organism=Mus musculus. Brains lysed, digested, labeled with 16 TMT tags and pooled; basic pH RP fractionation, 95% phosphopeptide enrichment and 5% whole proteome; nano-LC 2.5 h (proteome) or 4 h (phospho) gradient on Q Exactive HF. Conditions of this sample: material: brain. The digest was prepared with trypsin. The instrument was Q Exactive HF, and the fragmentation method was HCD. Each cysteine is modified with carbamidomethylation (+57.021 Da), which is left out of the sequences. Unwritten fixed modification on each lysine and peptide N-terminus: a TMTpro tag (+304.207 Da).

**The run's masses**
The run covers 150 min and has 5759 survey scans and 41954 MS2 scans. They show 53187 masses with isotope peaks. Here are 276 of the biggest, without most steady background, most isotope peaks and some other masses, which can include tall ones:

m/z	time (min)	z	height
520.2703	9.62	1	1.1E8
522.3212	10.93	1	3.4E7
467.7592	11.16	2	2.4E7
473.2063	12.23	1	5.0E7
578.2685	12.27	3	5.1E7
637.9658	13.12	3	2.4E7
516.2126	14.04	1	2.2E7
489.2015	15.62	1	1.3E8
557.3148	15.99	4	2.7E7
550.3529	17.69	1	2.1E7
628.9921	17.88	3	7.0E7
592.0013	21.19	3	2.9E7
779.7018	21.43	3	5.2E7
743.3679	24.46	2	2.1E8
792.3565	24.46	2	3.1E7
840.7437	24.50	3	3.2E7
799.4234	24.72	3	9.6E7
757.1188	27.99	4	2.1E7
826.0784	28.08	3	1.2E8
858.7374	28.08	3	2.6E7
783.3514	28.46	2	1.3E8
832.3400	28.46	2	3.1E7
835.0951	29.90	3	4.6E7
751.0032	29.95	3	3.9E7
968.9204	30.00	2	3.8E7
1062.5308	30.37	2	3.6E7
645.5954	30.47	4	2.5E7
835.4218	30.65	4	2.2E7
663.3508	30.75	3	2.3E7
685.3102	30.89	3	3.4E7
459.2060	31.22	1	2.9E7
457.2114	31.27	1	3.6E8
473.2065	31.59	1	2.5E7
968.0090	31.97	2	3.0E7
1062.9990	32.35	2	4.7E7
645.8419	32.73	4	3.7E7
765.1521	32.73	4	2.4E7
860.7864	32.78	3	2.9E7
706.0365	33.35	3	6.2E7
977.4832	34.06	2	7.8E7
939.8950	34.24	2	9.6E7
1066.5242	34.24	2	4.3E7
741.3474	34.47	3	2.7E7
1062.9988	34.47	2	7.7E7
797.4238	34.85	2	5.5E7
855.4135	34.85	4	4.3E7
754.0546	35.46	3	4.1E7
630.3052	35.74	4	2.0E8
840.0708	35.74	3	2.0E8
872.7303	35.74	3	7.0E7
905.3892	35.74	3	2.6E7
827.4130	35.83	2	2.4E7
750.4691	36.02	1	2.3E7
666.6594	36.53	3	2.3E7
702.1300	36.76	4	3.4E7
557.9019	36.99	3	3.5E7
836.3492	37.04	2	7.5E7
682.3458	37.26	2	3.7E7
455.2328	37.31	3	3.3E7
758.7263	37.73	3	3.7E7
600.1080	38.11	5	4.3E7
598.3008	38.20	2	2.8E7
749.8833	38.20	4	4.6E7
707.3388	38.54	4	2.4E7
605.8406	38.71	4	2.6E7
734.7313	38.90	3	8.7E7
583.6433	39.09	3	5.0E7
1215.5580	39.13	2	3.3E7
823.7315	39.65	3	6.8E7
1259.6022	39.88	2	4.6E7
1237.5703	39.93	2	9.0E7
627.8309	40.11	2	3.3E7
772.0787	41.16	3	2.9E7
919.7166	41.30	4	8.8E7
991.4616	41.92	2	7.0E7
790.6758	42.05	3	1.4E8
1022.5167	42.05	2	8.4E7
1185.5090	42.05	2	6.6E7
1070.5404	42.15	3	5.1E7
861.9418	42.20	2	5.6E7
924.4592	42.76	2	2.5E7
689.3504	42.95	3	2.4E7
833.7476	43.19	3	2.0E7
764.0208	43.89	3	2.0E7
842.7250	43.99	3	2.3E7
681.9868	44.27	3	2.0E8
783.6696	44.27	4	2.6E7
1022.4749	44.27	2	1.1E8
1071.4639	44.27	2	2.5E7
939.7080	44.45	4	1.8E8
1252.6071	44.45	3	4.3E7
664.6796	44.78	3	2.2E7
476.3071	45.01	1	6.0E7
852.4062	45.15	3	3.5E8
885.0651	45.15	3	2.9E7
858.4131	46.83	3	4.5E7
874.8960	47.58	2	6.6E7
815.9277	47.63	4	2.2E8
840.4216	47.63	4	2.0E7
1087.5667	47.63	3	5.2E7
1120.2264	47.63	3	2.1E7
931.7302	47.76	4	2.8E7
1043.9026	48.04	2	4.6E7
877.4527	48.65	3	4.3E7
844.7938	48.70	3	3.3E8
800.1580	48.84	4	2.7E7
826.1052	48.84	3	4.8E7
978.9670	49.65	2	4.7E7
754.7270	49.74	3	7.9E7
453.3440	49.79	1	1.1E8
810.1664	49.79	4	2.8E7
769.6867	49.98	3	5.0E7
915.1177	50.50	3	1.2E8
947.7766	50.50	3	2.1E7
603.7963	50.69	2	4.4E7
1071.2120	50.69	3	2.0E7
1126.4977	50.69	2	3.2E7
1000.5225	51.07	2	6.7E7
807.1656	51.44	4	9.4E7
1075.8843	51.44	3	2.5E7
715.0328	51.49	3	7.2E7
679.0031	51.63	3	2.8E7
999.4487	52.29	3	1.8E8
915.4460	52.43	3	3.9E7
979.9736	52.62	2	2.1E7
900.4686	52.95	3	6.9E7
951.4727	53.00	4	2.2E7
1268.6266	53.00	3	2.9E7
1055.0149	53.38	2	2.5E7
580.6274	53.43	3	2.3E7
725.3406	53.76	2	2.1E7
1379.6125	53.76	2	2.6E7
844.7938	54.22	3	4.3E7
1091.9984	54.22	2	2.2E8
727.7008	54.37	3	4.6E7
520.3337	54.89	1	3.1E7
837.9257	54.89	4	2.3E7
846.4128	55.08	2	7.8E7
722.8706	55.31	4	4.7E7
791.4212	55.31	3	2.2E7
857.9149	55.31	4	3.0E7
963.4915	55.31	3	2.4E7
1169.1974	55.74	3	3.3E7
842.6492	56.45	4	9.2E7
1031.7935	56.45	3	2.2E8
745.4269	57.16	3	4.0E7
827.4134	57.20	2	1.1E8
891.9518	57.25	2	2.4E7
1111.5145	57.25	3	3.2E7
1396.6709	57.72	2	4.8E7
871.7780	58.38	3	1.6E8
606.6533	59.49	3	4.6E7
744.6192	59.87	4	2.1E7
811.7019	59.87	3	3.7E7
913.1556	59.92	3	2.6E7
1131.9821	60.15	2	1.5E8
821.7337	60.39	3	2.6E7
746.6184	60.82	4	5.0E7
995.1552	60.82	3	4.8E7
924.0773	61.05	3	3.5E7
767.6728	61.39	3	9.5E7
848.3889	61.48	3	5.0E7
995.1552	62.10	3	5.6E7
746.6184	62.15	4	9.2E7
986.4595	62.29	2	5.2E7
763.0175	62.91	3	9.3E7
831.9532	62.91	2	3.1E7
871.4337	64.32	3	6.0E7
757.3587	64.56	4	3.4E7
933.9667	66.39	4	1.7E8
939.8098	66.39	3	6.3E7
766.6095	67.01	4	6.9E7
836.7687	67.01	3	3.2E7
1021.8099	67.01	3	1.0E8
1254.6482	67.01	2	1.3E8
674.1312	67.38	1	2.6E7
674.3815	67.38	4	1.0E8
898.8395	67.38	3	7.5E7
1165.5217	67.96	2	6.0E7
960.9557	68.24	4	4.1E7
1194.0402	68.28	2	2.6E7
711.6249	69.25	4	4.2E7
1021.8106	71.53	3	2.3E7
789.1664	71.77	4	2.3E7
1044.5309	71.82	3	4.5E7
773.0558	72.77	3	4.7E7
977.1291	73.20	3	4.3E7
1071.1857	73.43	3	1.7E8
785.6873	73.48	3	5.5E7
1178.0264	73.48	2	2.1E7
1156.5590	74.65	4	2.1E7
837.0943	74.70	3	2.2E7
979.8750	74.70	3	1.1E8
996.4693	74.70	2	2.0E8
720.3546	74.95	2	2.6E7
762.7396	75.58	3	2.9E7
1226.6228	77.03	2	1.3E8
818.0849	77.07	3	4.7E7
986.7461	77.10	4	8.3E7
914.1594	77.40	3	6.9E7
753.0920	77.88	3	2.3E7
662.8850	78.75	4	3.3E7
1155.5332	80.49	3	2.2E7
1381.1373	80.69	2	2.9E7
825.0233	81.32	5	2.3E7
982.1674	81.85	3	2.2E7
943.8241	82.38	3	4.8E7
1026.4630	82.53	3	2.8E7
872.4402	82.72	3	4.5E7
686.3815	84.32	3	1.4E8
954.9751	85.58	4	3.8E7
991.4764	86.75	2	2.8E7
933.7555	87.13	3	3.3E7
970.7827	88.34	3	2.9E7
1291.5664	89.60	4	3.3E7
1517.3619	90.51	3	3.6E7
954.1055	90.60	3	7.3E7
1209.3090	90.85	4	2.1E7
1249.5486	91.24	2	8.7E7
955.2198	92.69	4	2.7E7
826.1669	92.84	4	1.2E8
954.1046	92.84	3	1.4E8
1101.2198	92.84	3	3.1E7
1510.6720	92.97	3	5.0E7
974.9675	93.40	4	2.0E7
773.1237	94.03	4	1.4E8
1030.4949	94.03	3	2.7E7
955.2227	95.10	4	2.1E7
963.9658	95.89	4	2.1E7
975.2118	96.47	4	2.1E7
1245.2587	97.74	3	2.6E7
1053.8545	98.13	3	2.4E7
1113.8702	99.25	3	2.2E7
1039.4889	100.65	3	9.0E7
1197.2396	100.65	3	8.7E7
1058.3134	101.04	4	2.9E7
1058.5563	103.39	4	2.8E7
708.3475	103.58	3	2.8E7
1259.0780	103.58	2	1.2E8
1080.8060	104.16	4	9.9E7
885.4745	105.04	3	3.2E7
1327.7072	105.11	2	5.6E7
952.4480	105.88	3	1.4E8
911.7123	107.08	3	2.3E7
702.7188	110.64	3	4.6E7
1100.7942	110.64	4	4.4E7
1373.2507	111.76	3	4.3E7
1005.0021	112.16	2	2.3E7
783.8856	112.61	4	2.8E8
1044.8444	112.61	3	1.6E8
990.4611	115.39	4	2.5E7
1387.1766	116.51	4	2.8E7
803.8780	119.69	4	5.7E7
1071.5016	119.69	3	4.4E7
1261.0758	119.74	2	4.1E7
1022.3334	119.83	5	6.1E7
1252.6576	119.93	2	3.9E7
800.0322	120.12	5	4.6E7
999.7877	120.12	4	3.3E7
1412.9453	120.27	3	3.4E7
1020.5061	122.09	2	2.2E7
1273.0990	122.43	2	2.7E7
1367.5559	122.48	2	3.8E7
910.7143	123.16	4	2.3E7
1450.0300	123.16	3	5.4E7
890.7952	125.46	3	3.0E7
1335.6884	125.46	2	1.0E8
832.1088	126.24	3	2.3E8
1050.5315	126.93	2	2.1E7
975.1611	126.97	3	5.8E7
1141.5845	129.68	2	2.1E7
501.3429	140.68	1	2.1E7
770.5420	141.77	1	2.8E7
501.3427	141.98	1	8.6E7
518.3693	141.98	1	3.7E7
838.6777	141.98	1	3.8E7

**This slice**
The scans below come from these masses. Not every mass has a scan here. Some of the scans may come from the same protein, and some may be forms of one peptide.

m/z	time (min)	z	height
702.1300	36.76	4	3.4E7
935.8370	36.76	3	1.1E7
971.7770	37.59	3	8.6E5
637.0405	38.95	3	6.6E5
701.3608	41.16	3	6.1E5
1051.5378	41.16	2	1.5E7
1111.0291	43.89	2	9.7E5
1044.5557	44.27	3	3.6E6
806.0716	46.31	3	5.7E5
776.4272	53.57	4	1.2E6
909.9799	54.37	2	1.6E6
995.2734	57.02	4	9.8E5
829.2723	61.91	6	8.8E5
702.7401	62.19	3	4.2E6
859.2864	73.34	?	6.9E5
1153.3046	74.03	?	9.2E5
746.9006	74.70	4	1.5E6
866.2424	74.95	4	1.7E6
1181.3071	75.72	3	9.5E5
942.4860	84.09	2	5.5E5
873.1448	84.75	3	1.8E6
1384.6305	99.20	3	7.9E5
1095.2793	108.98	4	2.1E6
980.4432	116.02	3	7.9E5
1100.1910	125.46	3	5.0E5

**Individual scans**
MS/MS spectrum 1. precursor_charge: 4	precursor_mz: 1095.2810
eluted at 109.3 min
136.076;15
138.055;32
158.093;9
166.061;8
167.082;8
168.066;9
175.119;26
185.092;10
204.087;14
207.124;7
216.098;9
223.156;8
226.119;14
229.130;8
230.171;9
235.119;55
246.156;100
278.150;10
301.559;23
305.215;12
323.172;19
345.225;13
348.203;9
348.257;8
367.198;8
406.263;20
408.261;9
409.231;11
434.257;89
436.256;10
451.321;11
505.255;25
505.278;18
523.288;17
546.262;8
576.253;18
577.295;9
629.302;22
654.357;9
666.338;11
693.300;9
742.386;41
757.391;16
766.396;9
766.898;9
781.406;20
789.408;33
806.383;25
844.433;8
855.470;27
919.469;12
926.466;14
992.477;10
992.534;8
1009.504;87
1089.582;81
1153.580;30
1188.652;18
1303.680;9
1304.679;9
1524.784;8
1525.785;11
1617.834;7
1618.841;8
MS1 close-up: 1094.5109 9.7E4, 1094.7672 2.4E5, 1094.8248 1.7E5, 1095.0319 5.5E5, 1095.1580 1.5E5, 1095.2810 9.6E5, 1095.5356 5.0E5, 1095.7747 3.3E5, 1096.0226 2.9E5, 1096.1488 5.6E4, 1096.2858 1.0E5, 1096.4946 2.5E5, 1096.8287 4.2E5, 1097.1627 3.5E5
Call: EPSGNHT(ph)PPQLSPSLSQSTYTTGGSLDVPHIIM(ox)QGDAR as its M+2 isotope (prob. 90%)
From: Ankyrin repeat and sterile alpha motif domain-containing protein 1B (Anks1b, Q8BIZ1)
Peak annotations: y(2) = 246.156 | b(1) = 434.257 | b(7)-H3PO4 = 1009.504 | y(10)-CH4SO = 1089.582 | int. PH = 235.119 | y(7)-CH4SO = 742.386 | b(5) = 789.408 | y(10) = 1153.580 | y(8)-CH4SO = 855.470 | y(1) = 175.119 | b(7)-H3PO4²⁺ = 505.255 | y(7) = 806.383 | y(6)-CH4SO = 629.302 | a(1) = 406.263 | int. PPQ = 323.172 | y(11)-CH4SO = 1188.652 | int. PPQLS = 523.288 | imm. Y = 136.076 | int. PQ = 226.119 | b(6) = 926.466 | whole tag = 305.215 | y(8) = 919.469 | b(10)-H3PO4²⁺ = 666.338 | int. PPQL = 436.256 | int. PS = 185.092 | int. PHI = 348.203 | y(12)-CH4SO+i = 1304.679 | y(6) = 693.300 | b(12)-H3PO4²⁺+i = 766.898 | int. SQ = 216.098 | y(1)-NH3 = 158.093 | y(12)-CH4SO = 1303.680 | y(10)²⁺ = 577.295 | b(12)-H3PO4²⁺ = 766.396 | y(16)-CH4SO+i = 1618.841 | y(2)-NH3 = 229.130 | int. PS-H2O = 167.082 | y(9)-CH4SO = 992.534 | y(5) = 546.262 | y(16)-CH4SO = 1617.834 | int. PH-CO = 207.124

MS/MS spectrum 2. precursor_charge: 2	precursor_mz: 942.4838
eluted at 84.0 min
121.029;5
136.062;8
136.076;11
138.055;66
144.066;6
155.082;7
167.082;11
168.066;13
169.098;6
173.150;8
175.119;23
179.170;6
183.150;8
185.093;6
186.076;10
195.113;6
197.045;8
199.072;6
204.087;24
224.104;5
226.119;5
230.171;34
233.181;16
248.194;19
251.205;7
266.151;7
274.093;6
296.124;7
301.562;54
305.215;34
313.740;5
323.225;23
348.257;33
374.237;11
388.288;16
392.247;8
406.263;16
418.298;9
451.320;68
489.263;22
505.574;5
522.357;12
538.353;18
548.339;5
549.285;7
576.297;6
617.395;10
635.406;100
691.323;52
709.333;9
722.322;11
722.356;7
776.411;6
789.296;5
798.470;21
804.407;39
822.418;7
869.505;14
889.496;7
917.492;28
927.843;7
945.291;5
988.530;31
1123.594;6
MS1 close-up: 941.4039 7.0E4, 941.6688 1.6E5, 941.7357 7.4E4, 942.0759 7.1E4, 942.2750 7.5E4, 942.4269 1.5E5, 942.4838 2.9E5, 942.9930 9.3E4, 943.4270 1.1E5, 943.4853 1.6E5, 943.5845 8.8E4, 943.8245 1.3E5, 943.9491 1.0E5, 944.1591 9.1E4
Call: SDS(ph)DLIAYPSK (prob. 80%); else S(ph)DSDLIAYPSK (prob. 20%)
From: Ankyrin repeat and sterile alpha motif domain-containing protein 1B (Anks1b, Q8BIZ1)
Peak annotations (best match): y(3) = 635.406 | y(1) = 451.320 | b(4)-H3PO4 = 691.323 | b(5)-H3PO4 = 804.407 | whole tag = 305.215 | b(7)-H3PO4 = 988.530 | b(6)-H3PO4 = 917.492 | b(2)-H2O = 489.263 | y(4) = 798.470 | y(2) = 538.353 | y(5) = 869.505 | imm. Y = 136.076 | int. PS-H2O = 167.082 | y(3)-H2O = 617.395 | b(1) = 392.247 | int. PS = 185.093 | b(3)-H3PO4 = 576.297 | y(7)²⁺ = 548.339 | b(4) = 789.296

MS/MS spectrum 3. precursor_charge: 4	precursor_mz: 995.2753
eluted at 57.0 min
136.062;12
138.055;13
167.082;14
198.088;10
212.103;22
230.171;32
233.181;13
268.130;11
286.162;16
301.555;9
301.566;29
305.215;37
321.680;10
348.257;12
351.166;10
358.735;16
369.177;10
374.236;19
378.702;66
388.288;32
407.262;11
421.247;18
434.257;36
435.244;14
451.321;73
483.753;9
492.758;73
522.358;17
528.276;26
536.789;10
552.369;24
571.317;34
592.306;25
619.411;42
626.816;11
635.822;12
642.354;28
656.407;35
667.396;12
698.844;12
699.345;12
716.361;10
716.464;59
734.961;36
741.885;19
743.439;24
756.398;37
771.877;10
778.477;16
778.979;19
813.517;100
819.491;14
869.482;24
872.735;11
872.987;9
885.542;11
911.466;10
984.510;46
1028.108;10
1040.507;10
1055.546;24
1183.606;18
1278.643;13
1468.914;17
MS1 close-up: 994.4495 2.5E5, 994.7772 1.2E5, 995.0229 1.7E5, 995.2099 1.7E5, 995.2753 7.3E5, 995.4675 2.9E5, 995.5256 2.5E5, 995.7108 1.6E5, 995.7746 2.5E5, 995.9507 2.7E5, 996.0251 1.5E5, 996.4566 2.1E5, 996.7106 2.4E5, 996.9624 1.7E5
Call: EHANIDAQSGSQAPNPSTTISPGKS(ph)PPPAK as its M+1 isotope (prob. 99%)
From: NAD-dependent protein deacetylase sirtuin-2 (Sirt2, Q8VDQ8)
Peak annotations: y(5) = 813.517 | b(6)²⁺ = 492.758 | y(1) = 451.321 | b(4)²⁺ = 378.702 | y(4) = 716.464 | b(6) = 984.510 | y(3) = 619.411 | whole tag = 305.215 | b(4) = 756.398 | b(1) = 434.257 | y(9)-H3PO4²⁺ = 734.961 | b(2) = 571.317 | b(3) = 642.354 | b(7)²⁺ = 528.276 | b(8)²⁺ = 592.306 | b(5) = 869.482 | b(7) = 1055.546 | int. PN = 212.103 | y(10)-H3PO4²⁺+i = 778.979 | b(8) = 1183.606 | y(2) = 522.358 | y(9)-H3PO4 = 1468.914 | b(2)²⁺ = 286.162 | y(4)²⁺ = 358.735 | y(10)-H3PO4²⁺ = 778.477 | b(5)²⁺ = 435.244 | b(9)²⁺ = 635.822 | b(11)-H2O²⁺+i = 699.345 | b(11)-H2O²⁺ = 698.844 | b(9)-H2O²⁺ = 626.816 | y(12)-H3PO4²⁺ = 885.542 | y(5)²⁺ = 407.262 | b(12)²⁺ = 771.877 | y(15)-H3PO4²⁺ = 1028.108 | b(3)²⁺ = 321.680 | b(6)-H2O²⁺ = 483.753

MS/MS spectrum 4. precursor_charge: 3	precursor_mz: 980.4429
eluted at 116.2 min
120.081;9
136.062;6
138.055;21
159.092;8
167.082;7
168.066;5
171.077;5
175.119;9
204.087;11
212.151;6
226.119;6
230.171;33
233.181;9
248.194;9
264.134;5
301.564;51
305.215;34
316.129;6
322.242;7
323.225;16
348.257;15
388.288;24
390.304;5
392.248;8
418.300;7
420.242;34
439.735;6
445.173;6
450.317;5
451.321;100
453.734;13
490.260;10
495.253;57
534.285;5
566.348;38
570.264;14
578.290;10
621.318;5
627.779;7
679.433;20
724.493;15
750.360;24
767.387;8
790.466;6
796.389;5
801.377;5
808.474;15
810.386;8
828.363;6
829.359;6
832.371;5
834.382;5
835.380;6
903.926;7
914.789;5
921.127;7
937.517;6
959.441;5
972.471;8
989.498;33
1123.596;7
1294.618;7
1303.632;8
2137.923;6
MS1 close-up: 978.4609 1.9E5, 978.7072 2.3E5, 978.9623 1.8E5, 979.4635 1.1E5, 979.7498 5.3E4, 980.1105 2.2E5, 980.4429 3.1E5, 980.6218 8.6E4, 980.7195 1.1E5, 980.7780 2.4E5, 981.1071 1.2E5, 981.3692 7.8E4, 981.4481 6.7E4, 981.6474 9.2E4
Call: DNSERT(ph)PSFT(ph)SEWEEIDK as its M+1 isotope (prob. 40%); else DNSERT(ph)PSFTS(ph)EWEEIDK as its M+1 isotope (prob. 35%); else DNSERT(ph)PS(ph)FTSEWEEIDK as its M+1 isotope (prob. 20%)
From: Ankyrin repeat and sterile alpha motif domain-containing protein 1B (Anks1b, Q8BIZ1)
Peak annotations (best match): y(1) = 451.321 | b(6)-H3PO4²⁺ = 495.253 | y(2) = 566.348 | whole tag = 305.215 | b(1) = 420.242 | b(6)-H3PO4 = 989.498 | b(4) = 750.360 | y(3) = 679.433 | y(4) = 808.474 | b(5)²⁺ = 453.734 | imm. F = 120.081 | imm. W = 159.092 | a(1) = 392.248 | y(6) = 1123.596 | y(4)-H2O = 790.466 | y(5) = 937.517 | int. EWE = 445.173 | int. EW = 316.129 | b(3) = 621.318 | y(10)²⁺ = 834.382 | b(2) = 534.285

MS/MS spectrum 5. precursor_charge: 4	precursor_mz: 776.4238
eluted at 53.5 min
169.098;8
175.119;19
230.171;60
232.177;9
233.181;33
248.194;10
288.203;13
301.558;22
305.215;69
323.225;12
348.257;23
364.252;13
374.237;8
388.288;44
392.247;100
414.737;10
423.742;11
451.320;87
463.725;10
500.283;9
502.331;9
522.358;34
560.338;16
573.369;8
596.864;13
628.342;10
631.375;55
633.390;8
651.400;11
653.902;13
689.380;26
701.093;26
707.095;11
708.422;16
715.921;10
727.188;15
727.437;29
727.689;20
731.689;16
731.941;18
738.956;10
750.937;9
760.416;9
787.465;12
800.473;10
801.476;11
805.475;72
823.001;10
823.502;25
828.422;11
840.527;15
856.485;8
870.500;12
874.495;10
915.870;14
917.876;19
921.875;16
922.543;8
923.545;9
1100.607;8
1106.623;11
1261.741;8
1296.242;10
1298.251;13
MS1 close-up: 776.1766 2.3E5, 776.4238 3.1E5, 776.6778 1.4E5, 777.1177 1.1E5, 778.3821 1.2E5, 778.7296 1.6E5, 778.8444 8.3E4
Call: SPAEAKS(ph)PAAVKS(ph)PGEAK as its M+1 isotope (prob. 99%)
From: Neurofilament heavy polypeptide (Nefh, P19246)
Peak annotations: b(1) = 392.247 | y(1) = 451.320 | y(5) = 805.475 | whole tag = 305.215 | b(7)-H3PO4²⁺ = 631.375 | y(2) = 522.358 | b(4) = 689.380 | y(11)-H3PO4²⁺+i = 823.502 | b(3) = 560.338 | y(4) = 708.422 | b(6)²⁺ = 596.864 | a(1) = 364.252 | y(7)-H3PO4²⁺ = 653.902 | y(5)-H2O = 787.465 | y(3) = 651.400 | int. PAEAK = 801.476 | y(9)-H3PO4²⁺ = 738.956 | y(6)-H3PO4 = 874.495 | b(11)-H3PO4²⁺ = 800.473 | y(11)-H3PO4²⁺ = 823.001 | b(5) = 760.416 | b(10)-H3PO4²⁺ = 750.937 | int. PA = 169.098 | b(7)-H3PO4 = 1261.741 | y(3)-H2O = 633.390

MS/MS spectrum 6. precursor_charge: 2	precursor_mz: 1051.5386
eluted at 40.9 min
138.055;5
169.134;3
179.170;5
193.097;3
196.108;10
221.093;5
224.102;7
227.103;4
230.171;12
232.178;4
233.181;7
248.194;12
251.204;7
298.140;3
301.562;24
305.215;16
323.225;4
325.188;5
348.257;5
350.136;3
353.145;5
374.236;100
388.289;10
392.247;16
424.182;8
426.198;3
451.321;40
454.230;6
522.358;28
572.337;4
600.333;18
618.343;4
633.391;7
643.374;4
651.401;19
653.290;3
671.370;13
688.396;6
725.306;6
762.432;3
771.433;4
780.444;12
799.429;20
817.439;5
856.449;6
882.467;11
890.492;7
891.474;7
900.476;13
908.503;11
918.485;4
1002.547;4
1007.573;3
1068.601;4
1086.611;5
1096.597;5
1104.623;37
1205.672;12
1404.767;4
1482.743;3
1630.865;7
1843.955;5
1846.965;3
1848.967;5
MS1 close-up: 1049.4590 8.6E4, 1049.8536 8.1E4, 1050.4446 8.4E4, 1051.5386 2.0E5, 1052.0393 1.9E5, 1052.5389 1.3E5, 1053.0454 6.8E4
Call: S(ph)PEAQTPVQEEAK (prob. 99%)
From: Neurofilament heavy polypeptide (Nefh, P19246)
Peak annotations: y(1) = 451.321 | y(7) = 1104.623 | y(2) = 522.358 | b(5)-H3PO4 = 799.429 | y(3) = 651.401 | b(3)-H3PO4 = 600.333 | whole tag = 305.215 | b(6)-H3PO4 = 900.476 | b(4)-H3PO4 = 671.370 | y(4) = 780.444 | y(8) = 1205.672 | y(5) = 908.503 | y(3)-H2O = 633.391 | y(5)-NH3 = 891.474 | y(12) = 1630.865 | y(5)-H2O = 890.492 | int. PVQE = 454.230 | int. PVQ = 325.188 | y(7)-H2O = 1086.611 | b(8)-H3PO4 = 1096.597 | precursor-H3PO4²⁺ = 1002.547 | int. PE = 227.103 | y(10) = 1404.767 | int. PEAQ = 426.198 | y(6) = 1007.573 | y(4)-H2O = 762.432 | int. PEA = 298.140 | b(11)-H3PO4 = 1482.743

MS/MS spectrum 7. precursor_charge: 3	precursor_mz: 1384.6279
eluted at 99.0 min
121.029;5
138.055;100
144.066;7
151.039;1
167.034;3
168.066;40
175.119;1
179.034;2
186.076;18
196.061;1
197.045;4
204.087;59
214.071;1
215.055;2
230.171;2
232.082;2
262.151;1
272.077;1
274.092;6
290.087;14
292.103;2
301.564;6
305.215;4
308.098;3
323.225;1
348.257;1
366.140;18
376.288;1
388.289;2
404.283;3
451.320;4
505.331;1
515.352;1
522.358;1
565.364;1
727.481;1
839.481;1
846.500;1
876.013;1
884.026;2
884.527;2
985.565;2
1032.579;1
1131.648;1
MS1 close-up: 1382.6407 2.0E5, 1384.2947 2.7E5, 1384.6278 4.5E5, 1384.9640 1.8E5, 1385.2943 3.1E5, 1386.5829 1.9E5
Call: VTINNWVAN(HexNAc4Hex6NeuAc1NeuGc1)K as its M+2 isotope (prob. 90%)
From: Antithrombin-III (Serpinc1, P32261)
Peak annotations: HexNAc fragment oxonium = 138.055 | HexNAc oxonium = 204.087 | HexNAc-2H2O oxonium = 168.066 | HexNAc-H2O oxonium = 186.076 | HexHexNAc oxonium = 366.140 | NeuGc-H2O oxonium = 290.087 | HexNAc fragment oxonium = 144.066 | NeuAc-H2O oxonium = 274.092 | y(1) = 451.320 | whole tag = 305.215 | NeuGc oxonium = 308.098 | b(1) = 404.283 | Y0²⁺+i = 884.527 | Y1²⁺ = 985.565 | NeuAc oxonium = 292.103 | Y0²⁺ = 884.026 | a(1) = 376.288 | b(6) = 1032.579 | b(2) = 505.331 | y(2) = 565.364 | b(5) = 846.500 | b(7) = 1131.648

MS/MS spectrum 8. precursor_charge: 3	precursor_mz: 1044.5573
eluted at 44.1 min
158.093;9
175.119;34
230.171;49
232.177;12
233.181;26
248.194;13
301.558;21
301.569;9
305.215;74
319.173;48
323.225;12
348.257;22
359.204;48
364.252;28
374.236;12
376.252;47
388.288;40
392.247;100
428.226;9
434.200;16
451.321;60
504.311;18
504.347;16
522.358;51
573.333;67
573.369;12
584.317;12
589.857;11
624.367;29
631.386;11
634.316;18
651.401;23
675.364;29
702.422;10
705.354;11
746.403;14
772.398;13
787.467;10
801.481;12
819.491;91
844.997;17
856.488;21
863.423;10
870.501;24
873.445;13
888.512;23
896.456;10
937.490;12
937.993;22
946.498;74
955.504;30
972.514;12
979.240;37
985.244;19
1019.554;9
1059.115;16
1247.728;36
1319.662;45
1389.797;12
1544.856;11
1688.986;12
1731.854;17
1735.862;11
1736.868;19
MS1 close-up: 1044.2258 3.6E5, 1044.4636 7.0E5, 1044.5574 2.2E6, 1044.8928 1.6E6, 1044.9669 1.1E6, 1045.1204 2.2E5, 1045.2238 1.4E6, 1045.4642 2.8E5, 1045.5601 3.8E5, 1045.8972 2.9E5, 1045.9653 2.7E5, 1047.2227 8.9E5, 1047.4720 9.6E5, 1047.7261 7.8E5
Call: SPGEAKS(ph)PAEAKS(ph)PAEAK (prob. 99%)
From: Neurofilament heavy polypeptide (Nefh, P19246)
Peak annotations: b(1) = 392.247 | y(5) = 819.491 | whole tag = 305.215 | y(1) = 451.321 | y(2) = 522.358 | b(7)-H3PO4 = 1247.728 | b(4) = 675.364 | b(7)-H3PO4²⁺ = 624.367 | a(1) = 364.252 | y(3) = 651.401 | y(6)-H3PO4 = 888.512 | y(11)-H3PO4²⁺ = 844.997 | y(2)-H2O = 504.347 | b(5) = 746.403 | y(5)-H2O = 801.481 | y(11)-H3PO4 = 1688.986 | b(6)²⁺ = 589.857 | b(10)-H3PO4 = 1544.856 | int. PGEAK = 787.467

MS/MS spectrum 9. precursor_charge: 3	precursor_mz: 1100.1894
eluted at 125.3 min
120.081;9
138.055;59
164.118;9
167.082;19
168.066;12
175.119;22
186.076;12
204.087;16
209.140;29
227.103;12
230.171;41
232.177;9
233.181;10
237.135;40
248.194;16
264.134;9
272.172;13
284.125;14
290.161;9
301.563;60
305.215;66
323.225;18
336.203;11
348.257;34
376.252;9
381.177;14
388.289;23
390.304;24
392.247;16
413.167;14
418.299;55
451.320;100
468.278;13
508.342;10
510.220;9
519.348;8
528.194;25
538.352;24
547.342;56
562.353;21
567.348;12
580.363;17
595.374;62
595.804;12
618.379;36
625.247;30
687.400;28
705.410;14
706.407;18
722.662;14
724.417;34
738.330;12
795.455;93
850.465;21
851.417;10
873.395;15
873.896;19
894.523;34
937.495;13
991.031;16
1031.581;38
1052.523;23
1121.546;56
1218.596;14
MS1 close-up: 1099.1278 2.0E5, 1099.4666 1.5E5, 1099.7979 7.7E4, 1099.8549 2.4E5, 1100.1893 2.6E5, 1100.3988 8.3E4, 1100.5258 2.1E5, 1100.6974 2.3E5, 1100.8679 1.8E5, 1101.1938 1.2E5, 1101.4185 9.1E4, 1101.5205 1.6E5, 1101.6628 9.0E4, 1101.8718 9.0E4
Call: LEASYS(ph)DS(ph)PPGEEDLLVHVAEGSK as its M+1 isotope (prob. 95%)
From: Autophagy-related protein 9A (Atg9a, Q68FE2)
Peak annotations: y(1) = 451.320 | y(5) = 795.455 | whole tag = 305.215 | y(3) = 595.374 | b(2) = 547.342 | b(1) = 418.299 | int. VH = 237.135 | y(7) = 1031.581 | b(3) = 618.379 | y(6) = 894.523 | y(4) = 724.417 | int. PPGEED = 625.247 | int. VH-CO = 209.140 | b(4)-H2O = 687.400 | int. PGEED = 528.194 | y(2) = 538.352 | a(1) = 390.304 | b(7)-H3PO4 = 1052.523 | b(5)-H2O = 850.465 | y(4)-H2O = 706.407 | y(16)²⁺ = 991.031 | b(4) = 705.410 | int. PPGE = 381.177 | int. PGE = 284.125 | int. PGEE = 413.167 | b(6)-H3PO4 = 937.495 | int. VHV = 336.203 | int. PPGEE = 510.220 | a(2) = 519.348

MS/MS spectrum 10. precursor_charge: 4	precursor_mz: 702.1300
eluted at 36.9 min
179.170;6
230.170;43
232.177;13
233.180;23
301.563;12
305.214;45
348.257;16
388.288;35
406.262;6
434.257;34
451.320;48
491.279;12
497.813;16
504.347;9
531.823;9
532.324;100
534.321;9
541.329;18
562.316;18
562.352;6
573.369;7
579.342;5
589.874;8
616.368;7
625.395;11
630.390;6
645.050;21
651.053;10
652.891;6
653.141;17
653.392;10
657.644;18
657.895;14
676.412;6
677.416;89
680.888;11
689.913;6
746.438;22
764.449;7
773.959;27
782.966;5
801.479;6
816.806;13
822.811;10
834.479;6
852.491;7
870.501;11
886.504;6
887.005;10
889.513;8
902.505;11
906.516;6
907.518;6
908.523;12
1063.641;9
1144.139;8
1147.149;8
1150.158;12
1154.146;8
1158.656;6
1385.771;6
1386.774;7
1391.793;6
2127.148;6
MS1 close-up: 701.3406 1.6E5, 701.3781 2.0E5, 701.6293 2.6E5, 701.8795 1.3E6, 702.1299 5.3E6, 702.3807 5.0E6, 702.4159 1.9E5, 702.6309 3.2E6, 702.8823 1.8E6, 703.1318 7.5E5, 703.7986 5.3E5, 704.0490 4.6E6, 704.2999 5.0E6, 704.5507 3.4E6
Call: EGAKS(ph)PAEAKS(ph)PEK (prob. 99%)
From: Neurofilament heavy polypeptide (Nefh, P19246)
Peak annotations: b(5)-H3PO4²⁺ = 532.324 | y(3) = 677.416 | y(1) = 451.320 | whole tag = 305.214 | b(1) = 434.257 | y(9)-H3PO4²⁺ = 773.959 | y(4)-H3PO4 = 746.438 | b(3) = 562.316 | b(4)²⁺ = 497.813 | b(2) = 491.279 | y(6)-H3PO4²⁺ = 625.395 | b(8)-H3PO4²⁺ = 680.888 | b(5)-H3PO4 = 1063.641 | int. AK = 504.347 | a(3) = 534.321 | y(5)-H3PO4²⁺ = 589.874 | b(7)-H3PO4²⁺ = 616.368 | y(7)-H3PO4²⁺ = 689.913 | a(1) = 406.262 | int. PAEAK = 801.479 | y(2)-H2O = 562.352

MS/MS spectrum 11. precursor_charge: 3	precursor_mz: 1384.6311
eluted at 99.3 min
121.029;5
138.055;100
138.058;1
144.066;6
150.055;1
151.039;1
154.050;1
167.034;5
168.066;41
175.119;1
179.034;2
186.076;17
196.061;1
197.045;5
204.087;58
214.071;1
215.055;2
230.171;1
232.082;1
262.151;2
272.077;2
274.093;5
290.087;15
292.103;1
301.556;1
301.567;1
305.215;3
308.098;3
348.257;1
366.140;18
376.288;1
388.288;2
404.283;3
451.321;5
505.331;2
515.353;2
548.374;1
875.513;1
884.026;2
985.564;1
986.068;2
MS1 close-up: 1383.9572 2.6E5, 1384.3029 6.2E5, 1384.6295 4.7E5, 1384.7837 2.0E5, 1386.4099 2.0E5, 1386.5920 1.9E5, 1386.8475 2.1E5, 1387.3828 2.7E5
Call: VTINNWVAN(HexNAc4Hex6NeuAc1NeuGc1)K as its M+2 isotope (prob. 90%)
From: Antithrombin-III (Serpinc1, P32261)
Peak annotations: HexNAc fragment oxonium = 138.055 | HexNAc oxonium = 204.087 | HexNAc-2H2O oxonium = 168.066 | HexHexNAc oxonium = 366.140 | HexNAc-H2O oxonium = 186.076 | NeuGc-H2O oxonium = 290.087 | HexNAc fragment oxonium = 144.066 | NeuAc-H2O oxonium = 274.093 | y(1) = 451.321 | whole tag = 305.215 | b(1) = 404.283 | NeuGc oxonium = 308.098 | Y1²⁺+i = 986.068 | b(2) = 505.331 | Y0²⁺ = 884.026 | Y1²⁺ = 985.564 | NeuAc oxonium = 292.103 | a(1) = 376.288

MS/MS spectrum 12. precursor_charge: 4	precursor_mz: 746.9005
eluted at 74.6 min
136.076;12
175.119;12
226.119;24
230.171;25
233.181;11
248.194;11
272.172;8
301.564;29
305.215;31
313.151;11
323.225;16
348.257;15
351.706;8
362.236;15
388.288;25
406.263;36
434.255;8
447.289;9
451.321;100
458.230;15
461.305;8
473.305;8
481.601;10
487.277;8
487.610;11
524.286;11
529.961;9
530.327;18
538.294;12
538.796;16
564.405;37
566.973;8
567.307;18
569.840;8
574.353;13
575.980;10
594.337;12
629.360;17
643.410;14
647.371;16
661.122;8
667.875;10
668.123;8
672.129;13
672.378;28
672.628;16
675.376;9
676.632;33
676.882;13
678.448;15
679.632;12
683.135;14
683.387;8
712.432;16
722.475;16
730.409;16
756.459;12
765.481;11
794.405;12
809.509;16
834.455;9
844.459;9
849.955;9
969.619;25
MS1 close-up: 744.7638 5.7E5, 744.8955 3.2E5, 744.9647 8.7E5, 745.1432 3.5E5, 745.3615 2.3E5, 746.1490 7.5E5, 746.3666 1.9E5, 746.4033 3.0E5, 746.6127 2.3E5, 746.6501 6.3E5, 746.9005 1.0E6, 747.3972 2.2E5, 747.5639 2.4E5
Call: AAM(ox)EALQS(ph)QALHATSQQPLRK as its M+1 isotope (prob. 10%); else AAM(ox)EALQSQALHATS(ph)QQPLRK as its M+1 isotope (prob. 10%); else AAM(ox)EALQSQALHAT(ph)SQQPLRK as its M+1 isotope (prob. 5%); else PQISKESSM(ox)ERNPYFDK (prob. 5%)
From: Septin 8 (Septin8, B1AQZ0), if the peptide is right
Peak annotations (best match): y(1) = 451.321 | whole tag = 305.215 | b(3)-CH4SO = 530.327 | b(5)-CH4SO = 730.409 | a(1) = 348.257 | b(5) = 794.405 | b(2) = 447.289 | y(5)²⁺ = 473.305

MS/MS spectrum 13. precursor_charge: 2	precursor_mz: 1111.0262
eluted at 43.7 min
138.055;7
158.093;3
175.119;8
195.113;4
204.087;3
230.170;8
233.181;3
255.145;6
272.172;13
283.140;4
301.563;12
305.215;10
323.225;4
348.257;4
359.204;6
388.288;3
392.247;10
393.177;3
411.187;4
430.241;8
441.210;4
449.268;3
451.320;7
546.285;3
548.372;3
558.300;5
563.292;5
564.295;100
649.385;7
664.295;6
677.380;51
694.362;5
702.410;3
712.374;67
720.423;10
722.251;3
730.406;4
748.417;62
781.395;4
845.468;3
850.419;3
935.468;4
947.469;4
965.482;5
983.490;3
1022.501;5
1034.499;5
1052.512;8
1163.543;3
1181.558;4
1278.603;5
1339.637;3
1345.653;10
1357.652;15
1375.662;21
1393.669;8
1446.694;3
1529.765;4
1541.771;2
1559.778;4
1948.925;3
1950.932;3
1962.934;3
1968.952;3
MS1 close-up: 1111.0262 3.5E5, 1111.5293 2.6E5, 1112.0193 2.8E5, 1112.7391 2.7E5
Call: SGDLAPPESPSS(ph)PGQASPR (prob. 55%); else SGDLAPPES(ph)PSSPGQASPR (prob. 45%)
From: Spermatogenesis-associated protein 2-like protein (Spata2l, Q8BNN1)
Peak annotations (best match): b(3) = 564.295 | y(7) = 712.374 | b(5) = 748.417 | b(4) = 677.380 | y(14)-H3PO4 = 1375.662 | y(2) = 272.172 | b(1) = 392.247 | a(5) = 720.423 | whole tag = 305.215 | y(1) = 175.119 | y(11)-H3PO4 = 1052.512 | y(4) = 430.241 | a(4) = 649.385 | y(3) = 359.204 | y(2)-NH3 = 255.145 | y(10)-H3PO4 = 965.482 | y(13)-H3PO4 = 1278.603 | y(7)-H2O = 694.362 | y(5) = 558.300 | int. PPES = 411.187 | int. PGQ = 283.140 | y(12)-H3PO4 = 1181.558 | b(5)-H2O = 730.406 | y(16)-H3PO4 = 1559.778 | int. PP = 195.113 | int. PGQAS = 441.210 | y(8)-H3PO4 = 781.395 | b(3)-H2O = 546.285 | y(1)-NH3 = 158.093 | b(2) = 449.268 | b(6) = 845.468 | y(15)-H3PO4 = 1446.694

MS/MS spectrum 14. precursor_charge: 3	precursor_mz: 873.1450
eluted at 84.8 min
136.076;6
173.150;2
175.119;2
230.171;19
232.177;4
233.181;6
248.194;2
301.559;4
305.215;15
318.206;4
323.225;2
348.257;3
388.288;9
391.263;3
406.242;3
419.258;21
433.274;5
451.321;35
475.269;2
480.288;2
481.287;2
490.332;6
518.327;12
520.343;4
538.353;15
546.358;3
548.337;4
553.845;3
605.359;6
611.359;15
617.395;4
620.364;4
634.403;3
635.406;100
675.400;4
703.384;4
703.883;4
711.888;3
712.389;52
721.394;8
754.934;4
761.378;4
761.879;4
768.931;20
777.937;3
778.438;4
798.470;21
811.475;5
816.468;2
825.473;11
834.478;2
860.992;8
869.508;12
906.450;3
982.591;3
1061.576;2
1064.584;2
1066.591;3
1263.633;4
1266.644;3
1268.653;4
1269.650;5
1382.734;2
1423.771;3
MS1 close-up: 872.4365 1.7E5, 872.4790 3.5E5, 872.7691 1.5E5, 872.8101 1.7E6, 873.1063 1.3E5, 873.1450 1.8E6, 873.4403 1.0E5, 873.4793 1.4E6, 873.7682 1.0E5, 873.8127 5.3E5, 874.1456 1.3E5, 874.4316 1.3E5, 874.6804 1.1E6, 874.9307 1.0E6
Call: NVSKS(ph)DSDLIAYPSK as its M+1 isotope (prob. 90%)
From: Ankyrin repeat and sterile alpha motif domain-containing protein 1B (Anks1b, Q8BIZ1)
Peak annotations: y(3) = 635.406 | b(8)-H3PO4²⁺ = 712.389 | y(1) = 451.321 | y(4) = 798.470 | b(1) = 419.258 | b(9)-H3PO4²⁺ = 768.931 | b(6)-H3PO4²⁺ = 611.359 | y(2) = 538.353 | whole tag = 305.215 | y(5) = 869.508 | b(2) = 518.327 | b(10)-H3PO4²⁺ = 825.473 | b(11)-H3PO4²⁺ = 860.992 | imm. Y = 136.076 | a(2) = 490.332 | b(3) = 605.359 | b(8)²⁺+i = 761.879 | y(3)²⁺ = 318.206 | y(3)-H2O = 617.395 | y(7)²⁺ = 548.337 | b(8)²⁺ = 761.378 | y(2)-H2O = 520.343 | b(8)-H3PO4 = 1423.771 | b(5)-H3PO4²⁺ = 553.845 | a(1) = 391.263 | y(6) = 982.591

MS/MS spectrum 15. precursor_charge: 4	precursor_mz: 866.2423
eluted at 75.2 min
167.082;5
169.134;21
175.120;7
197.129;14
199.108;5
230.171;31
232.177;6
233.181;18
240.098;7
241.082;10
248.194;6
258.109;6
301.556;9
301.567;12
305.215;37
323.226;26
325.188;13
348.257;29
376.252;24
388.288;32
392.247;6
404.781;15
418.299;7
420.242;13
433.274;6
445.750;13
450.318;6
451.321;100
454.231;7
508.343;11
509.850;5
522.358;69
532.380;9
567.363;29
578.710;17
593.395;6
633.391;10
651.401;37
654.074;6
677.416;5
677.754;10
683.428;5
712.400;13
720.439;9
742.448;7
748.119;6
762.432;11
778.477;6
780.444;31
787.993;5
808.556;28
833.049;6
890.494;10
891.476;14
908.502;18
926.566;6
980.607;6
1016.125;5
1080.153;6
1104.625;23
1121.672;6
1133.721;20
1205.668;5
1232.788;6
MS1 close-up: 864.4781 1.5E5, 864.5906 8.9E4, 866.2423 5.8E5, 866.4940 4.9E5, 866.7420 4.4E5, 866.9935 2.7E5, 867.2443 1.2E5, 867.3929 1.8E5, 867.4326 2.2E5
Relative to scan 6, this peptide measures about 1359.88 Da heavier. Recurring here: that scan's y(1), y(2), y(3), y(4), y(5), y(7) and y(8).
Call: AKPLDVKS(ph)PEAQTPVQEEAK (prob. 99%)
From: Neurofilament heavy polypeptide (Nefh, P19246)
Peak annotations: y(1) = 451.321 | y(2) = 522.358 | y(3) = 651.401 | whole tag = 305.215 | y(4) = 780.444 | a(1) = 348.257 | b(5)²⁺ = 567.363 | b(2) = 808.556 | b(1) = 376.252 | y(7) = 1104.625 | int. PV-CO = 169.134 | b(5) = 1133.721 | y(5) = 908.502 | b(2)²⁺ = 404.781 | y(5)-NH3 = 891.476 | int. PV = 197.129 | y(5)-H2O²⁺ = 445.750 | int. PVQ = 325.188 | y(4)-H2O = 762.432 | y(3)-H2O = 633.391 | y(5)-H2O = 890.494 | int. VK = 532.380 | int. QE-H2O = 240.098 | int. PVQE = 454.231 | int. QE = 258.109 | b(12)-H3PO4²⁺ = 1080.153 | b(7)²⁺ = 833.049 | b(6) = 1232.788 | b(10)-H3PO4²⁺ = 980.607 | int. TP = 199.108 | b(4)²⁺ = 509.850 | y(8) = 1205.668 | b(11)-H3PO4²⁺ = 1016.125

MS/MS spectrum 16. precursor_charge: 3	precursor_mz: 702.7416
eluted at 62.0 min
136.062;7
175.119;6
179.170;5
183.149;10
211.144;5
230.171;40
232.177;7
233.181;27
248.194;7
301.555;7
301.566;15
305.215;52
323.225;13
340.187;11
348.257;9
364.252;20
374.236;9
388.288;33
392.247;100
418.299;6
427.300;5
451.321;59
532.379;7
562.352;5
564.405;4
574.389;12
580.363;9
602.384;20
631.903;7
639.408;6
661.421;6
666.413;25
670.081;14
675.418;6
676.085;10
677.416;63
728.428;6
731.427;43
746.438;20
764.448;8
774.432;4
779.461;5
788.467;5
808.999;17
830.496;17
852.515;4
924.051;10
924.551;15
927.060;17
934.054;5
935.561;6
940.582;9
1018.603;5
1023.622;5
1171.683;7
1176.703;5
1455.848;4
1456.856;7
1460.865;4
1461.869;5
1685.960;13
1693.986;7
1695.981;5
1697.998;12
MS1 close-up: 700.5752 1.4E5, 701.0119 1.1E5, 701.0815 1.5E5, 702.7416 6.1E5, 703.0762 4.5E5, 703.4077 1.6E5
Call: SPIEVKS(ph)PEK (prob. 99%)
From: Neurofilament heavy polypeptide (Nefh, P19246)
Peak annotations: b(1) = 392.247 | y(3) = 677.416 | y(1) = 451.321 | whole tag = 305.215 | b(4) = 731.427 | b(7)-H3PO4²⁺ = 666.413 | y(4)-H3PO4 = 746.438 | a(1) = 364.252 | b(3) = 602.384 | y(9)-H3PO4²⁺ = 808.999 | b(5) = 830.496 | precursor-H3PO4³⁺ = 670.081 | a(3) = 574.389 | int. PIE = 340.187 | int. PI-CO = 183.149 | y(2) = 580.363 | b(6)²⁺ = 631.903 | int. VK = 532.379 | y(6)-H3PO4²⁺ = 639.408 | int. EVK = 661.421 | int. PI = 211.144 | b(9)-H3PO4²⁺ = 779.461 | y(2)-H2O = 562.352

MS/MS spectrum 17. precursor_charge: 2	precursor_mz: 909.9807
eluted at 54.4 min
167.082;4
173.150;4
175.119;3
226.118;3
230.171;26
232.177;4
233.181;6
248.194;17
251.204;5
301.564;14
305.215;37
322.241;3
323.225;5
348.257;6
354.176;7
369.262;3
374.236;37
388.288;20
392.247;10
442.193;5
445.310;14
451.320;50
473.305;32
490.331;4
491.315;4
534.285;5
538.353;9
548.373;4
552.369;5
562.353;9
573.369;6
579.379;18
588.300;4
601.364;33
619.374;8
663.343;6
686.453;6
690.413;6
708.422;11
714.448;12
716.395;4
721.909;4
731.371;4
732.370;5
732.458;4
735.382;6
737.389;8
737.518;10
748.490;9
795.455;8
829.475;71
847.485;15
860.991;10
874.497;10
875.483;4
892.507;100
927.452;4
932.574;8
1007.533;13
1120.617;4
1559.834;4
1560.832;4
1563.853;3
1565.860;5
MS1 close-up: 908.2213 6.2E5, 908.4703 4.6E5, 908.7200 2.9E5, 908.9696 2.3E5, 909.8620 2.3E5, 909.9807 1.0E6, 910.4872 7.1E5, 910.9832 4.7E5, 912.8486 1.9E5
Call: S(ph)VQIDPSEQK (prob. 99%)
From: Ankyrin repeat and sterile alpha motif domain-containing protein 1B (Anks1b, Q8BIZ1)
Peak annotations: y(5) = 892.507 | b(5)-H3PO4 = 829.475 | y(1) = 451.320 | whole tag = 305.215 | b(3)-H3PO4 = 601.364 | b(2)-H3PO4 = 473.305 | y(2) = 579.379 | y(6) = 1007.533 | b(4)-H3PO4 = 714.448 | y(3) = 708.422 | precursor-H3PO4²⁺ = 860.991 | y(5)-H2O = 874.497 | y(2)-NH3 = 562.353 | y(4) = 795.455 | y(3)-H2O = 690.413 | int. PSEQ = 442.193 | y(5)-NH3 = 875.483 | b(5) = 927.452 | y(7) = 1120.617

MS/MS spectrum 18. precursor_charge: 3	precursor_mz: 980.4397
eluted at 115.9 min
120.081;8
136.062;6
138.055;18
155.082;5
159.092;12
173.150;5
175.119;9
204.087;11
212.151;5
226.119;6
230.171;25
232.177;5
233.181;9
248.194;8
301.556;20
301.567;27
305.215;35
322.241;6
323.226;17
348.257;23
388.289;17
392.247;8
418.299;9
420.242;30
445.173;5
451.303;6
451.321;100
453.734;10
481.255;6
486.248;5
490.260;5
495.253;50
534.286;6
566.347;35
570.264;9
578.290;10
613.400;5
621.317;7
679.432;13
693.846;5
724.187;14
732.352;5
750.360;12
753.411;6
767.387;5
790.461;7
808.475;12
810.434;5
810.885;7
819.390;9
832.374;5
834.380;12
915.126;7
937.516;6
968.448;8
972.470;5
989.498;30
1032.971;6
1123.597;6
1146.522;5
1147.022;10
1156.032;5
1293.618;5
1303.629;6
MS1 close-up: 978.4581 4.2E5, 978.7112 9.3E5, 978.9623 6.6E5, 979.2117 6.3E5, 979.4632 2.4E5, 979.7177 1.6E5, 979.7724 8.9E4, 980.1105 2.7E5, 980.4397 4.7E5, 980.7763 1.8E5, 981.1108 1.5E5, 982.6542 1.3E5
Call: DNSERT(ph)PSFTS(ph)EWEEIDK as its M+1 isotope (prob. 35%); else DNSERT(ph)PSFT(ph)SEWEEIDK as its M+1 isotope (prob. 35%); else DNSERT(ph)PS(ph)FTSEWEEIDK as its M+1 isotope (prob. 25%)
From: Ankyrin repeat and sterile alpha motif domain-containing protein 1B (Anks1b, Q8BIZ1)
Peak annotations (best match): y(1) = 451.321 | b(6)-H3PO4²⁺ = 495.253 | whole tag = 305.215 | y(2) = 566.347 | b(1) = 420.242 | b(6)-H3PO4 = 989.498 | y(3) = 679.432 | imm. W = 159.092 | b(4) = 750.360 | y(4) = 808.475 | y(10)²⁺ = 834.380 | b(5)²⁺ = 453.734 | imm. F = 120.081 | a(1) = 392.247 | b(3) = 621.317 | y(4)-H2O = 790.461 | y(6) = 1123.597 | b(2) = 534.286 | y(5) = 937.516 | b(4)-H2O = 732.352 | int. EWE = 445.173

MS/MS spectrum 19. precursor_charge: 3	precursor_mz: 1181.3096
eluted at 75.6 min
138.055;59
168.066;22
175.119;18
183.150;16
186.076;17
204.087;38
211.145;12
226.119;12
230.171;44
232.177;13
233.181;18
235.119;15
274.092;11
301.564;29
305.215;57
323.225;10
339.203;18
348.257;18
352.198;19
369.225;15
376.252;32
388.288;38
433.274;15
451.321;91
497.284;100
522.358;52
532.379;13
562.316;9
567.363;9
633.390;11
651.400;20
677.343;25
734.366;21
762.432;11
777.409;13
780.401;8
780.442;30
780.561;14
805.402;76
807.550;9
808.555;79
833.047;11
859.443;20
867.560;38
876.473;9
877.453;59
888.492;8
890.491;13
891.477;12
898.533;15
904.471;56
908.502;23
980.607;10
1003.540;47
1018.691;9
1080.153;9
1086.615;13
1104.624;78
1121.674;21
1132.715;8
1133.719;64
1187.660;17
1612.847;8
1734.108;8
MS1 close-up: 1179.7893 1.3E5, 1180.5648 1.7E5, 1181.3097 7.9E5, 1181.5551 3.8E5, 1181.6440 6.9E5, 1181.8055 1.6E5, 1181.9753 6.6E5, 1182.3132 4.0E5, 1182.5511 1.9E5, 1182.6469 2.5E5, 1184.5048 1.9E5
Relative to scan 15, the neutral mass is about 79.97 Da heavier. Shared peaks include that scan's b(5)²⁺, b(7)²⁺, y(1), y(2), y(3), y(4), y(5) and y(7).
Call: AKPLDVKS(ph)PEAQT(ph)PVQEEAK (prob. 99%)
From: Neurofilament heavy polypeptide (Nefh, P19246)
Peak annotations: y(1) = 451.321 | b(2) = 808.555 | y(7) = 1104.624 | b(5) = 1133.719 | whole tag = 305.215 | y(2) = 522.358 | b(8)-H3PO4²⁺ = 867.560 | b(1) = 376.252 | y(4) = 780.442 | y(5) = 908.502 | y(3) = 651.400 | a(1) = 348.257 | y(8)-H3PO4 = 1187.660 | int. PL-CO = 183.150 | a(2) = 780.561 | int. VK = 532.379 | y(5)-H2O = 890.491 | y(7)-H2O = 1086.615 | y(5)-NH3 = 891.477 | int. PL = 211.145 | b(7)²⁺ = 833.047 | y(4)-H2O = 762.432 | y(3)-H2O = 633.390 | b(10)-H3PO4²⁺ = 980.607 | b(5)²⁺ = 567.363 | b(12)-H3PO4²⁺ = 1080.153 | b(4) = 1018.691 | y(12)-H3PO4 = 1612.847 | b(8)-H3PO4 = 1734.108

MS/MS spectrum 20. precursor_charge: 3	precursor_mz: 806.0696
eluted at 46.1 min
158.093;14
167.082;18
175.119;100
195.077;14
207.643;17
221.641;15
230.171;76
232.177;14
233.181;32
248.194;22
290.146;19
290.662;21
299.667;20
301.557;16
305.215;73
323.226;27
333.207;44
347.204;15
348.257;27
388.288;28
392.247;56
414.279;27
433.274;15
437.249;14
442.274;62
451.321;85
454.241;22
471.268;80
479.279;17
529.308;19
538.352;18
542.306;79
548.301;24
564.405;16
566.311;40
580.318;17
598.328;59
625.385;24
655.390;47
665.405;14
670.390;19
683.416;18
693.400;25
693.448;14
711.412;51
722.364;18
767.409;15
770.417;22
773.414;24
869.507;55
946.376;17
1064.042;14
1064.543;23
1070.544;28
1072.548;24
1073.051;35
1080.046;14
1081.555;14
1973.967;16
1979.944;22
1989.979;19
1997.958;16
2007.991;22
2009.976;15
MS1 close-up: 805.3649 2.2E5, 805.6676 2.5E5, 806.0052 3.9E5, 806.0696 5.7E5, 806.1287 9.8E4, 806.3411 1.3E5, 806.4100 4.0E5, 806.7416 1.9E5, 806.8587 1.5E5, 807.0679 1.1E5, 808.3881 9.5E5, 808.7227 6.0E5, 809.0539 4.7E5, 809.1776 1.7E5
Call: SSSSS(ph)QESLNRPFSSK (prob. 50%); else SSSS(ph)SQESLNRPFSSK (prob. 45%)
From: CLIP-associating protein 2 (Clasp2, Q8BRT1)
Peak annotations (best match): y(1) = 451.321 | int. SLNR = 471.268 | whole tag = 305.215 | b(1) = 392.247 | y(5) = 869.507 | b(3) = 566.311 | precursor-H3PO4³⁺ = 773.414 | y(3) = 625.385 | b(3)-H2O = 548.301 | y(9)²⁺ = 670.390 | b(5)-H3PO4 = 722.364 | y(2) = 538.352 | b(2) = 479.279

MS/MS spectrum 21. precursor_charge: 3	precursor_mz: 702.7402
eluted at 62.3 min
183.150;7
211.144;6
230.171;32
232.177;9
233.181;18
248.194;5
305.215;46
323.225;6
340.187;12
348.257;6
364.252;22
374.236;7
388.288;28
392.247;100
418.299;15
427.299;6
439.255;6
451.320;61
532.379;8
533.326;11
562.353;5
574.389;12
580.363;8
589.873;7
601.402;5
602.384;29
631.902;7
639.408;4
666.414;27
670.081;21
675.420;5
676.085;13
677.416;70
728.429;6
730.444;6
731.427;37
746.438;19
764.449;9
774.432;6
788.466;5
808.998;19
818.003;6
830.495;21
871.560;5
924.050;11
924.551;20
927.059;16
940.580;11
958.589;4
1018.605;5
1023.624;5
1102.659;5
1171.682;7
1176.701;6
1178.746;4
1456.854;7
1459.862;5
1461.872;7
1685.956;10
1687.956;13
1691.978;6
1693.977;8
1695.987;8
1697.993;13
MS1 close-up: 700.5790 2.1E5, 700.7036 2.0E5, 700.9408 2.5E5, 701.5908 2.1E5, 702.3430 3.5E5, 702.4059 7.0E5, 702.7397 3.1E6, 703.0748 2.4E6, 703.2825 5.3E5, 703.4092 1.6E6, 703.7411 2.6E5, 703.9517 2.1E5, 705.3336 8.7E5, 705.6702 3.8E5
The same precursor as scan 16 and at about the same time. The peaks in common include that scan's b(1), b(3), b(4), b(5), b(6)²⁺, y(1), y(2) and y(3).
Call: SPIEVKS(ph)PEK (prob. 99%)
From: Neurofilament heavy polypeptide (Nefh, P19246)
Peak annotations: b(1) = 392.247 | y(3) = 677.416 | y(1) = 451.320 | whole tag = 305.215 | b(4) = 731.427 | b(3) = 602.384 | b(7)-H3PO4²⁺ = 666.414 | a(1) = 364.252 | precursor-H3PO4³⁺ = 670.081 | b(5) = 830.495 | y(4)-H3PO4 = 746.438 | y(9)-H3PO4²⁺ = 808.998 | int. PIE = 340.187 | a(3) = 574.389 | y(2) = 580.363 | int. VK = 532.379 | y(5)-H3PO4²⁺ = 589.873 | int. PI-CO = 183.150 | b(6)²⁺ = 631.902 | int. PIEV = 439.255 | int. PI = 211.144 | int. PIEVK = 871.560 | y(2)-H2O = 562.353 | y(6)-H3PO4²⁺ = 639.408 | y(5)-H3PO4 = 1178.746

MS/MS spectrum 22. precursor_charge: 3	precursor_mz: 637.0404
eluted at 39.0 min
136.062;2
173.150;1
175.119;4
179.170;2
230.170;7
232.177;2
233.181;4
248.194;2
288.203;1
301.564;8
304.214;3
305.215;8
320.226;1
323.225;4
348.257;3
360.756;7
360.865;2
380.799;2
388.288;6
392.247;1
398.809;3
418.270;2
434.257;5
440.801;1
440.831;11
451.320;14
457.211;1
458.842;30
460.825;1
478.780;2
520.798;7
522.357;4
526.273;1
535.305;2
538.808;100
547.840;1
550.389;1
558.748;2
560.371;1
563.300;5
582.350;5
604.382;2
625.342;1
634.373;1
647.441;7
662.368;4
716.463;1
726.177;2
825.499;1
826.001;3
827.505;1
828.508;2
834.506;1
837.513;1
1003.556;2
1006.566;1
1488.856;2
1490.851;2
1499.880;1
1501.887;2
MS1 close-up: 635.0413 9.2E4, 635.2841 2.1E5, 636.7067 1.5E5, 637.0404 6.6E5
Call: EEVKS(ph)PVK as its M+1 isotope (prob. 99%)
From: Neurofilament heavy polypeptide (Nefh, P19246)
Peak annotations: y(1) = 451.320 | whole tag = 305.215 | y(3) = 647.441 | b(2) = 563.300 | b(5)-H3PO4²⁺ = 582.350 | b(1) = 434.257 | b(3) = 662.368 | a(2) = 535.305 | b(4)²⁺ = 547.840 | y(4)-H3PO4 = 716.463 | a(3) = 634.373 | y(2) = 550.389

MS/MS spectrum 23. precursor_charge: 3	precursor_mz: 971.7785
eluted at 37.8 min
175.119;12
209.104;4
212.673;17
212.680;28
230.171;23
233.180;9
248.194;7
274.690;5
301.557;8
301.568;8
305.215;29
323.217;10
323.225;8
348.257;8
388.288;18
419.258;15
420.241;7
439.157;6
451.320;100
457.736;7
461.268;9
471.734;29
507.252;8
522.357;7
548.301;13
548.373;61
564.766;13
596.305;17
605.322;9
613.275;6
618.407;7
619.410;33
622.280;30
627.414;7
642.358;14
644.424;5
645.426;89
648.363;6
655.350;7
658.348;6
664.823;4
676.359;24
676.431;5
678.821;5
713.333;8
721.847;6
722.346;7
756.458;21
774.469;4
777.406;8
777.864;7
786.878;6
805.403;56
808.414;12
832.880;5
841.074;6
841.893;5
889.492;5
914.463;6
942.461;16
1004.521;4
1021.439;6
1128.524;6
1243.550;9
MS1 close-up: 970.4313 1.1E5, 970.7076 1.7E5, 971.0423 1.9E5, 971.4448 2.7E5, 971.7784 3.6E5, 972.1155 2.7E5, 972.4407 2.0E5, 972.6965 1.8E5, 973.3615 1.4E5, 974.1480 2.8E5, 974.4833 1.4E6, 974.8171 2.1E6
Call: NEGAEHADDLS(ph)QQEDDEPPK as its M+1 isotope (prob. 90%)
From: Ankyrin repeat and sterile alpha motif domain-containing protein 1B (Anks1b, Q8BIZ1)
Peak annotations: y(1) = 451.320 | y(3) = 645.426 | y(2) = 548.373 | b(5) = 805.403 | b(9)²⁺ = 622.280 | b(6)²⁺ = 471.734 | whole tag = 305.215 | b(4) = 676.359 | y(4)-H2O = 756.458 | b(6) = 942.461 | b(1) = 419.258 | b(8)²⁺ = 564.766 | b(2) = 548.301 | y(3)²⁺ = 323.217 | b(9) = 1243.550 | b(3) = 605.322 | b(11)-H3PO4²⁺ = 713.333 | b(7)²⁺ = 507.252 | a(5) = 777.406 | y(3)-H2O = 627.414 | int. HADD = 439.157 | b(9)-H2O²⁺ = 613.275 | b(4)-H2O = 658.348 | a(4) = 648.363 | b(8) = 1128.524 | a(6) = 914.463 | b(10)²⁺ = 678.821 | y(2)²⁺ = 274.690 | y(5) = 889.492 | int. HA = 209.104 | y(4) = 774.469 | y(6) = 1004.521

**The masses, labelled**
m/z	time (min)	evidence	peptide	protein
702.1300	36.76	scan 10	EGAKS(ph)PAEAKS(ph)PEK	Nefh
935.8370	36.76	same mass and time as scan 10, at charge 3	EGAKS(ph)PAEAKS(ph)PEK	Nefh
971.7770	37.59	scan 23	NEGAEHADDLS(ph)QQEDDEPPK as its M+1 isotope	Anks1b
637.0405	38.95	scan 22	EEVKS(ph)PVK as its M+1 isotope	Nefh
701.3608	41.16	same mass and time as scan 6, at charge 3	S(ph)PEAQTPVQEEAK	Nefh
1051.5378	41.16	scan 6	S(ph)PEAQTPVQEEAK	Nefh
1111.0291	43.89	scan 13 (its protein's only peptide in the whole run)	SGDLAPPESPSS(ph)PGQASPR (site uncertain)	Spata2l (rests on one peptide)
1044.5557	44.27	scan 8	SPGEAKS(ph)PAEAKS(ph)PAEAK	Nefh
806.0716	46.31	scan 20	SSSSS(ph)QESLNRPFSSK (site uncertain)	Clasp2
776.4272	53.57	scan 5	SPAEAKS(ph)PAAVKS(ph)PGEAK as its M+1 isotope	Nefh
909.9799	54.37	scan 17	S(ph)VQIDPSEQK	Anks1b
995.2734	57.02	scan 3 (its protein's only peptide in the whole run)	EHANIDAQSGSQAPNPSTTISPGKS(ph)PPPAK as its M+1 isotope	Sirt2 (rests on one peptide)
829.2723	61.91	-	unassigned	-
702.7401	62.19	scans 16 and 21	SPIEVKS(ph)PEK	Nefh
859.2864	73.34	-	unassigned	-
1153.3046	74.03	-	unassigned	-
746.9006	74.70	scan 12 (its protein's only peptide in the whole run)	AAM(ox)EALQS(ph)QALHATSQQPLRK as its M+1 isotope (only a guess)	Septin8, if the peptide is right (rests on one peptide)
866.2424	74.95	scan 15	AKPLDVKS(ph)PEAQTPVQEEAK	Nefh
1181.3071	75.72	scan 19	AKPLDVKS(ph)PEAQT(ph)PVQEEAK	Nefh
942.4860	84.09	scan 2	SDS(ph)DLIAYPSK (site uncertain)	Anks1b
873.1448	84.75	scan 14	NVSKS(ph)DSDLIAYPSK as its M+1 isotope	Anks1b
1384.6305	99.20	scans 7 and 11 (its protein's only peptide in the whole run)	VTINNWVAN(HexNAc4Hex6NeuAc1NeuGc1)K as its M+2 isotope	Serpinc1 (rests on one peptide)
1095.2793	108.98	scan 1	EPSGNHT(ph)PPQLSPSLSQSTYTTGGSLDVPHIIM(ox)QGDAR as its M+2 isotope	Anks1b
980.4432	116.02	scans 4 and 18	DNSERT(ph)PSFT(ph)SEWEEIDK as its M+1 isotope (site uncertain)	Anks1b
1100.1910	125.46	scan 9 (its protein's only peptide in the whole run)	LEASYS(ph)DS(ph)PPGEEDLLVHVAEGSK as its M+1 isotope	Atg9a (rests on one peptide)

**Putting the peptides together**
- Scans 1, 2, 4, 14, 17, 18 and 23: 6 peptides of Ankyrin repeat and sterile alpha motif domain-containing protein 1B (Anks1b, Q8BIZ1). These scans cover residues 579-598, 734-748, 767-784, 962-999 and 1222-1231 of its 1259 residues.
- Scans 5, 6, 8, 10, 15, 16, 19, 21 and 22: 7 peptides of Neurofilament heavy polypeptide (Nefh, P19246). These scans cover residues 727-772, 779-792, 827-846 and 884-891 of its 1090 residues.